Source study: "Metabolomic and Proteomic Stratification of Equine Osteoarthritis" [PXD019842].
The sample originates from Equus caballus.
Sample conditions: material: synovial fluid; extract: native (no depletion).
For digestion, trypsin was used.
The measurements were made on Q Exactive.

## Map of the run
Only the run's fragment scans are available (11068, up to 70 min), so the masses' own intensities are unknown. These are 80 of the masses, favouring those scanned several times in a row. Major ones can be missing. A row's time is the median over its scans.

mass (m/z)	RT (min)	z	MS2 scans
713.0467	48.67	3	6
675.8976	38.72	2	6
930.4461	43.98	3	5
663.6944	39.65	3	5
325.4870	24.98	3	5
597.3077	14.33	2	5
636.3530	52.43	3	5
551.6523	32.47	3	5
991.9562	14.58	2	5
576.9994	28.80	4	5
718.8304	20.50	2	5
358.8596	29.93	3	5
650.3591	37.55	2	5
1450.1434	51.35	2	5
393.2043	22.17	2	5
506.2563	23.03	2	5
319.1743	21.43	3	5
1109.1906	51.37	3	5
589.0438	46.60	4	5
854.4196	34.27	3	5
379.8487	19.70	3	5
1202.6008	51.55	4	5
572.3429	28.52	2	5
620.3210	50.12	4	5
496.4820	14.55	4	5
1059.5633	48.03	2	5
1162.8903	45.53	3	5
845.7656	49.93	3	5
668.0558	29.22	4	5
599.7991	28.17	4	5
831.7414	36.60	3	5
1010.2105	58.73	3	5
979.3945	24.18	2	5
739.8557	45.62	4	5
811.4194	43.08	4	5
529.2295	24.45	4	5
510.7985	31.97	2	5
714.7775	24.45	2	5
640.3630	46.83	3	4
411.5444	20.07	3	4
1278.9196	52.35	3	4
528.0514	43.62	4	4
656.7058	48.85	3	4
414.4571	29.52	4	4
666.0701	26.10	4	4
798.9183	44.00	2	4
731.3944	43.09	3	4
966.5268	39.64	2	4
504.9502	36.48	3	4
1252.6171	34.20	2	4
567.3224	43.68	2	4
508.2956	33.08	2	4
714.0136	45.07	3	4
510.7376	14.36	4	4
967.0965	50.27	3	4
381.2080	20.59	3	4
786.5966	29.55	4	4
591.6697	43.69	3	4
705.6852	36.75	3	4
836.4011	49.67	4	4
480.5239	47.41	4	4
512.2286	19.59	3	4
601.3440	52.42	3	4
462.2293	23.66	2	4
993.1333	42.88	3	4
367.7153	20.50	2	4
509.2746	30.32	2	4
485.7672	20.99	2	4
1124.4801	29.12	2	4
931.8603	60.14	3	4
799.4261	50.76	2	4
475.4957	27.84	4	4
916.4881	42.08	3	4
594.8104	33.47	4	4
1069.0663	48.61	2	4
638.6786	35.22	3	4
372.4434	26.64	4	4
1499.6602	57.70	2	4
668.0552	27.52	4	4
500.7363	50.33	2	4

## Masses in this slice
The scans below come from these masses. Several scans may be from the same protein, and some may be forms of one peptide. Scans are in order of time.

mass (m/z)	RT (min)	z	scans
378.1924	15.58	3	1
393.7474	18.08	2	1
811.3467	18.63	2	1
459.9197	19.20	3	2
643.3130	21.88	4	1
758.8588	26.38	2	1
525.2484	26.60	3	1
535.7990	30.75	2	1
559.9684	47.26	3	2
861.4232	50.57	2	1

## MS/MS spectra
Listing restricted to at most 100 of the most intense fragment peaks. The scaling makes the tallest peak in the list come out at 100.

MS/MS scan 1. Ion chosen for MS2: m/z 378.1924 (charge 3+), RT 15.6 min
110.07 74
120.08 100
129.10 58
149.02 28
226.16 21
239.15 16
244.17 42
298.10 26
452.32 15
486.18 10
Peak annotations: 244.17 [y2+]; 298.10 [b2+]; 486.18 [b4+]; 129.10 [y1-H2O+]; 226.16 [y2-H2O+]; 110.07 [imm(H)]; 120.08 [imm(F)]
Hits:
- HC[Carbamidomethyl]STFQKPK (0.90)
Protein: Sushi, von Willebrand factor type A, EGF and pentraxin domain-containing protein 1 (SVEP1, F6Z058)

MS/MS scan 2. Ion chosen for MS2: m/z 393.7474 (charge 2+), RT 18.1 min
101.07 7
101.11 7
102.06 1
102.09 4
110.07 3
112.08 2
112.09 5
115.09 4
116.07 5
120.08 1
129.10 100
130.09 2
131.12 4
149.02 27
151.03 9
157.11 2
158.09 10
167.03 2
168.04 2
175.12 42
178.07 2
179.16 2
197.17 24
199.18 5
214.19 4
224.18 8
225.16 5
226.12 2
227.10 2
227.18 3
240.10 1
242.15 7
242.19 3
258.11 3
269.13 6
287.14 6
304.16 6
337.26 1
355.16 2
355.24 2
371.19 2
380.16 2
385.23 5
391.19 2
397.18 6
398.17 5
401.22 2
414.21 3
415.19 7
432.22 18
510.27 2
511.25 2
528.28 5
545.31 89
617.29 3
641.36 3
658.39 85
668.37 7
Peak annotations: 175.12 [y1+]; 304.16 [y2+]; 545.31 [y5+]; 658.39 [y6+]; 242.19 [b2+]; 157.11 [y1-H2O+]; 158.09 [y1-NH3+]; 287.14 [y2-NH3+]; 528.28 [y5-NH3+]; 641.36 [y6-NH3+]; 224.18 [b2-H2O+]; 225.16 [b2-NH3+]; 101.11 [a1+]; 214.19 [a2+]; 385.23 [p-NH3++]; 242.15 [int(IGA)]; 355.24 [int(IGAL)]; 371.19 [int(GALE)]; 102.06 [imm(E)]; 112.09 [imm(R-NH3)]
Hits:
- KIGALER (0.95)
Protein: LRR binding FLII interacting protein 1 (LRRFIP1, F6YGR4)

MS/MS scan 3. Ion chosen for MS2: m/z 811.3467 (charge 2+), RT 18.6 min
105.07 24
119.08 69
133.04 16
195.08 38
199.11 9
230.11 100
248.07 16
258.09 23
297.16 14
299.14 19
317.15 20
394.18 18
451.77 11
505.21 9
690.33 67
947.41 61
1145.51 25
Peak annotations: 394.18 [y3+]; 690.33 [y6+]; 947.41 [y8+]; 1145.51 [y10+]; 230.11 [b2+]; 317.15 [b3+]; 505.21 [y4-NH3+]; 299.14 [b3-H2O+]; 199.11 [int(PT)]; 248.07 [int(SC[Carbamidomethyl])]; 258.09 [int(C[Carbamidomethyl]P)]; 297.16 [int(PAQ)]; 133.04 [imm(C(cam))]
Hits:
- TQSC[Carbamidomethyl]PTPC[Carbamidomethyl]PAQC[Carbamidomethyl]SK (0.90)
Protein: CCN family member 3 (CCN3, A0A9L0RFQ0)

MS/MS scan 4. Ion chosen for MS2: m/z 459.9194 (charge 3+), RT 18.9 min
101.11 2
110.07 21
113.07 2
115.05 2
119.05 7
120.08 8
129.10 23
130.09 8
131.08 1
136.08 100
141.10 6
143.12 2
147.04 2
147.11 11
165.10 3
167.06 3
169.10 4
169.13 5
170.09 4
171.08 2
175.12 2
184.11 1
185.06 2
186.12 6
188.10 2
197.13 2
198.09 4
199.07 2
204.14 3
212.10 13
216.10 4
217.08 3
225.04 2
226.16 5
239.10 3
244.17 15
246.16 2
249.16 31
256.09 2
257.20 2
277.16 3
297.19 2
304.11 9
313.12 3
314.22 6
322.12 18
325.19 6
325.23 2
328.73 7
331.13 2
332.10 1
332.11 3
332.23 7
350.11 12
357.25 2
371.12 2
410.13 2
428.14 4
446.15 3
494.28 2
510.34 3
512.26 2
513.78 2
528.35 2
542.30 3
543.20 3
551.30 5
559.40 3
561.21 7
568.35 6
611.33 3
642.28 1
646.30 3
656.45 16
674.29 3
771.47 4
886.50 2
Peak annotations: 147.11 [y1+]; 332.23 [y2+]; 559.40 [y4+]; 656.45 [y5+]; 328.73 [y5++]; 771.47 [y6+]; 886.50 [y7+]; 494.28 [y8++]; 551.30 [y10++]; 277.16 [b2+]; 129.10 [y1-H2O+]; 130.09 [y1-NH3+]; 314.22 [y2-H2O+]; 513.78 [y9-H2O++]; 542.30 [y10-H2O++]; 249.16 [a2+]; 115.05 [int(GG)]; 169.13 [int(PV-CO)]; 197.13 [int(PV)]; 198.09 [int(GGT-H2O)]; 199.07 [int(TD-H2O)]; 216.10 [int(GGT)]; 217.08 [int(TD)]; 325.23 [int(PVK)]; 331.13 [int(GGTD)]; 332.11 [int(TDD)]; 510.34 [int(PVKK[Carbamidomethyl])]; 101.11 [imm(K)]; 136.08 [imm(Y)]
Hits:
- YLGGTDDPVKK[Carbamidomethyl]K (0.75)
Protein: Carboxylic ester hydrolase (LOC100050685, A0A9L0SFT5) (or a close relative), if the peptide is right

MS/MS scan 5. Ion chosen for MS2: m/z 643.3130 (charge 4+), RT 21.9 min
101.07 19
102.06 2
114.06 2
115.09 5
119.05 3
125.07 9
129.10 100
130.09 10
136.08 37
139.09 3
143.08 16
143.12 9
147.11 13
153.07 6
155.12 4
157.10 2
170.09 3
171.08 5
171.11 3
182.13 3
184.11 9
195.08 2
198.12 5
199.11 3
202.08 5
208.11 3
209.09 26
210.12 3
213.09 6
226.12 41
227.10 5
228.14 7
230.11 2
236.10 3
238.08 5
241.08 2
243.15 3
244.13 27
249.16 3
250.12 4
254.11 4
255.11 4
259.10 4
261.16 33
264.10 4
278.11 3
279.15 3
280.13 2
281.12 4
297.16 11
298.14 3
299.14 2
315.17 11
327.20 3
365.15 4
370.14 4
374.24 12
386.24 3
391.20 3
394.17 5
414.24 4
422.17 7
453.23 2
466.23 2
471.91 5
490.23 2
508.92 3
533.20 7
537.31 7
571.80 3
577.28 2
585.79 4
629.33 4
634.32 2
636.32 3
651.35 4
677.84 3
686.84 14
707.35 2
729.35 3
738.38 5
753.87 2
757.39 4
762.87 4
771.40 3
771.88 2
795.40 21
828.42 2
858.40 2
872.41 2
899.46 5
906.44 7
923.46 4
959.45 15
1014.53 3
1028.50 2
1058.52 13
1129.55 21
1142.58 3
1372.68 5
Peak annotations: none
Hits: not identified

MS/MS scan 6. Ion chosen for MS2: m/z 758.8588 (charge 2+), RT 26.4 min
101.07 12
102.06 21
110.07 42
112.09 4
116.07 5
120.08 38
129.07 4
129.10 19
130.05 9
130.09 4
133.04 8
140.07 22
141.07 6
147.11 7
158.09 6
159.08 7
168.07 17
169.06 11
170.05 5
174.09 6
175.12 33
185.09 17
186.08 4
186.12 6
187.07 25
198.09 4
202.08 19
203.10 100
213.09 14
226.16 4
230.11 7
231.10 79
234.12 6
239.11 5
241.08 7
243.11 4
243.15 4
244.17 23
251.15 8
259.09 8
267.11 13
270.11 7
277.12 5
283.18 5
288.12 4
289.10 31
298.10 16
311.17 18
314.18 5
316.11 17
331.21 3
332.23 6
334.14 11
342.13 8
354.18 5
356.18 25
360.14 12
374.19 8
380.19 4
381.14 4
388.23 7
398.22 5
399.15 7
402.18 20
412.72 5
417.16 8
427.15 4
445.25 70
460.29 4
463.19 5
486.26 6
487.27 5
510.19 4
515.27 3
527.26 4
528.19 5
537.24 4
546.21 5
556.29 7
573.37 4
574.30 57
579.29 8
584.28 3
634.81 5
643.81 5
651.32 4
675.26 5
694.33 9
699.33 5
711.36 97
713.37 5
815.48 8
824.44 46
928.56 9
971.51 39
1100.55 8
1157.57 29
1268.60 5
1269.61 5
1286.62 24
Peak annotations: 175.12 [y1+]; 331.21 [y3+]; 388.23 [y4+]; 445.25 [y5+]; 574.30 [y6+]; 711.36 [y7+]; 356.18 [y7++]; 824.44 [y8+]; 412.72 [y8++]; 971.51 [y9+]; 486.26 [y9++]; 1100.55 [y10+]; 1157.57 [y11+]; 579.29 [y11++]; 1286.62 [y12+]; 643.81 [y12++]; 231.10 [b2+]; 360.14 [b3+]; 417.16 [b4+]; 546.21 [b5+]; 158.09 [y1-NH3+]; 314.18 [y3-NH3+]; 556.29 [y6-H2O+]; 694.33 [y7-NH3+]; 1268.60 [y12-H2O+]; 634.81 [y12-H2O++]; 699.33 [y13-H2O++]; 213.09 [b2-H2O+]; 342.13 [b3-H2O+]; 399.15 [b4-H2O+]; 528.19 [b5-H2O+]; 675.26 [b6-H2O+]; 203.10 [a2+]; 159.08 [int(EG-CO)]; 169.06 [int(EG-H2O)]; 187.07 [int(EG)]; 239.11 [int(HE-CO)]; 241.08 [int(EE-H2O)]; 251.15 [int(LH)]; 259.09 [int(EE)]; 267.11 [int(HE)]; 277.12 [int(EF)]; 298.10 [int(EEG-H2O)]; 316.11 [int(EEG)]; 334.14 [int(GEF)]; 380.19 [int(LHE)]; 398.22 [int(FLH)]; 527.26 [int(EFLH)]; 102.06 [imm(E)]; 110.07 [imm(H)]; 112.09 [imm(R-NH3)]; 120.08 [imm(F)]; 1269.61 [y12-H2O+ isotope]
Hits:
- TEEGEFLHEGGGVR (0.99)
Protein: Fibrinogen alpha chain (FGA, A0A3Q2HTG2)

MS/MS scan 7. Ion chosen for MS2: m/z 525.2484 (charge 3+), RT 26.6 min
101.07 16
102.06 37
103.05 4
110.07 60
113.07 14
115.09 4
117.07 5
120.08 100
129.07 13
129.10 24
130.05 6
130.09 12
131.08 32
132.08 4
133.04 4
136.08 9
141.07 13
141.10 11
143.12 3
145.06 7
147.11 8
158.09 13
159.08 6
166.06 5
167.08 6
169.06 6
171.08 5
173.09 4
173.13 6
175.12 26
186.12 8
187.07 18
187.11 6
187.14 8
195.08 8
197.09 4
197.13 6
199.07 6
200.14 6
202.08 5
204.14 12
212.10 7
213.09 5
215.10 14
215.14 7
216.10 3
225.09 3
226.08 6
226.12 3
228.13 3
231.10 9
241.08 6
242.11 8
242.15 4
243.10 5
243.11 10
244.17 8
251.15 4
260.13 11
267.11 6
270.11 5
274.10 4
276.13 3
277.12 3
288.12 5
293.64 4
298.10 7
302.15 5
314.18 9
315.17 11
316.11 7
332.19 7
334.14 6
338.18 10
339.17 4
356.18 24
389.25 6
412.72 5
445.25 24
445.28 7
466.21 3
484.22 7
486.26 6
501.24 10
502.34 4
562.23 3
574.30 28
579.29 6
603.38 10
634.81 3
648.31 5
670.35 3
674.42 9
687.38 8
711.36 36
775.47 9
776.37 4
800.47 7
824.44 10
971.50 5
Compared with scan 6, the neutral mass is about 57.02 Da heavier. The peaks in common include that scan's y6+, y7+, y7++, y8+, y8++, y9+, y9++ and y11++. Shifted by that mass: that scan's b2+ to 288.12 (b3+ here).
Peak annotations: 175.12 [y1+]; 445.25 [y5+]; 574.30 [y6+]; 711.36 [y7+]; 356.18 [y7++]; 824.44 [y8+]; 412.72 [y8++]; 971.50 [y9+]; 486.26 [y9++]; 579.29 [y11++]; 159.08 [b2+]; 288.12 [b3+]; 158.09 [y1-NH3+]; 314.18 [y3-NH3+]; 634.81 [y12-H2O++]; 141.07 [b2-H2O+]; 270.11 [b3-H2O+]; 131.08 [a2+]; 260.13 [a3+]; 169.06 [int(EG-H2O)]; 187.07 [int(EG)]; 213.09 [int(TE-H2O)]; 231.10 [int(TE)]; 251.15 [int(LH)]; 267.11 [int(HE)]; 277.12 [int(EF)]; 298.10 [int(EEG-H2O)]; 316.11 [int(EEG)]; 334.14 [int(GEF)]; 102.06 [imm(E)]; 110.07 [imm(H)]; 120.08 [imm(F)]
Hits:
- GTEEGEFLHEGGGVR (0.99)
Protein: Fibrinogen alpha chain (FGA, A0A3Q2HTG2)

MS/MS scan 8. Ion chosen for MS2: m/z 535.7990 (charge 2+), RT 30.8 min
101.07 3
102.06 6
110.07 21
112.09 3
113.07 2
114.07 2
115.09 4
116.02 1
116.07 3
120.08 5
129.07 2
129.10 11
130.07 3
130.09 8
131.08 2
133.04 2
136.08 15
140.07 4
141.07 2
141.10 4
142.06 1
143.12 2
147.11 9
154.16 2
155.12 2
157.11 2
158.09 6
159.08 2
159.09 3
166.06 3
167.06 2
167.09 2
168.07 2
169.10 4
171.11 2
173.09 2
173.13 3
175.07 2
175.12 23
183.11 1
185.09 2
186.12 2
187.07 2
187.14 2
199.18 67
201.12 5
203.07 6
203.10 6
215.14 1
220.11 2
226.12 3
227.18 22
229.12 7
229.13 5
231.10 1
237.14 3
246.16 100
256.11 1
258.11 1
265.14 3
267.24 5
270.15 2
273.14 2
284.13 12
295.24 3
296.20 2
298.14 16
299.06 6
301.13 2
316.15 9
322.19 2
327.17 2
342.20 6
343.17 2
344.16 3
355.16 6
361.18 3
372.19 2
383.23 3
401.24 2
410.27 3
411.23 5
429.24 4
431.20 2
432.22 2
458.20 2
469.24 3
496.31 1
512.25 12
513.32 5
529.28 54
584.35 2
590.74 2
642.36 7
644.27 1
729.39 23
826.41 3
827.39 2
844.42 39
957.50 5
Peak annotations: 175.12 [y1+]; 246.16 [y2+]; 361.18 [y3+]; 432.22 [y4+]; 529.28 [y5+]; 265.14 [y5++]; 642.36 [y6+]; 729.39 [y7+]; 844.42 [y8+]; 957.50 [y9+]; 227.18 [b2+]; 342.20 [b3+]; 429.24 [b4+]; 157.11 [y1-H2O+]; 158.09 [y1-NH3+]; 229.13 [y2-NH3+]; 343.17 [y3-H2O+]; 344.16 [y3-NH3+]; 512.25 [y5-NH3+]; 826.41 [y8-H2O+]; 827.39 [y8-NH3+]; 411.23 [b4-H2O+]; 199.18 [a2+]; 401.24 [a4+]; 141.10 [int(PA-CO)]; 159.08 [int(AD-CO)]; 169.10 [int(PA)]; 173.13 [int(SL-CO)]; 175.07 [int(DS-CO)]; 183.11 [int(SL-H2O)]; 187.07 [int(AD)]; 201.12 [int(SL)]; 203.07 [int(DS)]; 229.12 [int(LD)]; 258.11 [int(ADA)]; 284.13 [int(PAD)]; 298.14 [int(LDS-H2O)]; 316.15 [int(LDS)]; 355.16 [int(PADA)]; 112.09 [imm(R-NH3)]
Hits:
- LLDSLPADAR (0.99)
Protein: Serpin family G member 1 (SERPING1, F7CZW9)

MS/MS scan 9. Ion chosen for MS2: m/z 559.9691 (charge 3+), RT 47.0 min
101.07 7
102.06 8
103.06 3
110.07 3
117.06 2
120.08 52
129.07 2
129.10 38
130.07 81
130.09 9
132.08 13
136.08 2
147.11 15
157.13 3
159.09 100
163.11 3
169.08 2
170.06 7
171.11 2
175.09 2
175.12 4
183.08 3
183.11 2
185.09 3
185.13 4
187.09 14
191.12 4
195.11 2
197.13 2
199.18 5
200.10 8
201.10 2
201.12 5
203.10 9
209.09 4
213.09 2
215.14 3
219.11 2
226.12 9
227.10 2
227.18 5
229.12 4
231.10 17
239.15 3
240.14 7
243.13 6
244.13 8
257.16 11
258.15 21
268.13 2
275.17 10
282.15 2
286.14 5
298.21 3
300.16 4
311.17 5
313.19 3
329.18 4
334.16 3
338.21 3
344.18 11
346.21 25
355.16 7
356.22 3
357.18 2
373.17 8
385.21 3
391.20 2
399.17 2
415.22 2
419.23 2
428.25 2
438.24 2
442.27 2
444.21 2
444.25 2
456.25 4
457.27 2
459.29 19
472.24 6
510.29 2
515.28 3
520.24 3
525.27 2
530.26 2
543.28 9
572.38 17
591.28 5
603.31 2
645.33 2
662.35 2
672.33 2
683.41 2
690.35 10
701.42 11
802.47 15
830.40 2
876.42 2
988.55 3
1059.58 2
Peak annotations: 147.11 [y1+]; 275.17 [y2+]; 346.21 [y3+]; 459.29 [y4+]; 572.38 [y5+]; 701.42 [y6+]; 802.47 [y7+]; 988.55 [y8+]; 244.13 [b2+]; 373.17 [b3+]; 187.09 [b3++]; 472.24 [b4+]; 543.28 [b5+]; 690.35 [b6+]; 876.42 [b7+]; 129.10 [y1-H2O+]; 130.09 [y1-NH3+]; 257.16 [y2-H2O+]; 258.15 [y2-NH3+]; 329.18 [y3-NH3+]; 442.27 [y4-NH3+]; 683.41 [y6-H2O+]; 226.12 [b2-H2O+]; 227.10 [b2-NH3+]; 355.16 [b3-H2O+]; 525.27 [b5-H2O+]; 672.33 [b6-H2O+]; 444.25 [a4+]; 515.28 [a5+]; 662.35 [a6+]; 157.13 [int(LA-CO)]; 171.11 [int(VA)]; 185.13 [int(LA)]; 191.12 [int(AF-CO)]; 199.18 [int(LL-CO)]; 200.10 [int(AQ)]; 201.12 [int(EV-CO)]; 203.10 [int(TE-CO)]; 213.09 [int(TE-H2O)]; 215.14 [int(EL-CO)]; 219.11 [int(AF)]; 227.18 [int(LL)]; 229.12 [int(EV)]; 231.10 [int(TE)]; 243.13 [int(EL)]; 282.15 [int(EVA-H2O)]; 298.21 [int(LLA)]; 300.16 [int(EVA)]; 313.19 [int(LAQ)]; 334.16 [int(FW)]; 338.21 [int(ELL-H2O)]; 344.18 [int(TEL)]; 356.22 [int(ELL)]; 428.25 [int(KEVA)]; 457.27 [int(TELL)]; 530.26 [int(WTEL)]; 101.07 [imm(Q)]; 102.06 [imm(E)]; 120.08 [imm(F)]; 159.09 [imm(W)]
Hits:
- DKEVAFWTELLAQK (0.99)
Protein: Carboxylic ester hydrolase (LOC100050685, A0A9L0SFT5)

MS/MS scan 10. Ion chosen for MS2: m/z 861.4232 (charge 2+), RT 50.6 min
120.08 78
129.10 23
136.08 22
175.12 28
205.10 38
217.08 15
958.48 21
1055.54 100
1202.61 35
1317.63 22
Peak annotations: 175.12 [y1+]; 958.48 [y7+]; 1055.54 [y8+]; 1202.61 [y9+]; 1317.63 [y10+]; 205.10 [b2+]; 217.08 [int(TD)]; 120.08 [imm(F)]; 136.08 [imm(Y)]
Hits:
- FGVTDFPSC[Carbamidomethyl]YLLFR (0.90)
Protein: Sulfhydryl oxidase (QSOX1, A0A9L0RP87)

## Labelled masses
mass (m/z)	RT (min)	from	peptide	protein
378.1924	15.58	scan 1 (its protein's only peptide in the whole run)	HC[Carbamidomethyl]STFQKPK	SVEP1 (rests on one peptide)
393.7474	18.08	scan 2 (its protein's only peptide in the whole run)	KIGALER	LRRFIP1 (rests on one peptide)
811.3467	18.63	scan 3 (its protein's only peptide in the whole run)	TQSC[Carbamidomethyl]PTPC[Carbamidomethyl]PAQC[Carbamidomethyl]SK	CCN3 (rests on one peptide)
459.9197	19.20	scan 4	YLGGTDDPVKK[Carbamidomethyl]K (uncertain)	Carboxylic ester hydrolase (A0A9L0SFT5) (or a close relative), if the peptide is right
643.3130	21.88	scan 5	unknown	-
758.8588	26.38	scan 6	TEEGEFLHEGGGVR	FGA
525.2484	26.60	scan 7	GTEEGEFLHEGGGVR	FGA
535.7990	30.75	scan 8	LLDSLPADAR	SERPING1
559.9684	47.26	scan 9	DKEVAFWTELLAQK	Carboxylic ester hydrolase (A0A9L0SFT5)
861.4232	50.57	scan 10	FGVTDFPSC[Carbamidomethyl]YLLFR	QSOX1

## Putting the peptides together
- Scans 6 and 7: 2 peptides of Fibrinogen alpha chain (FGA, A0A3Q2HTG2). These scans cover residues 18-32 of its 733 residues.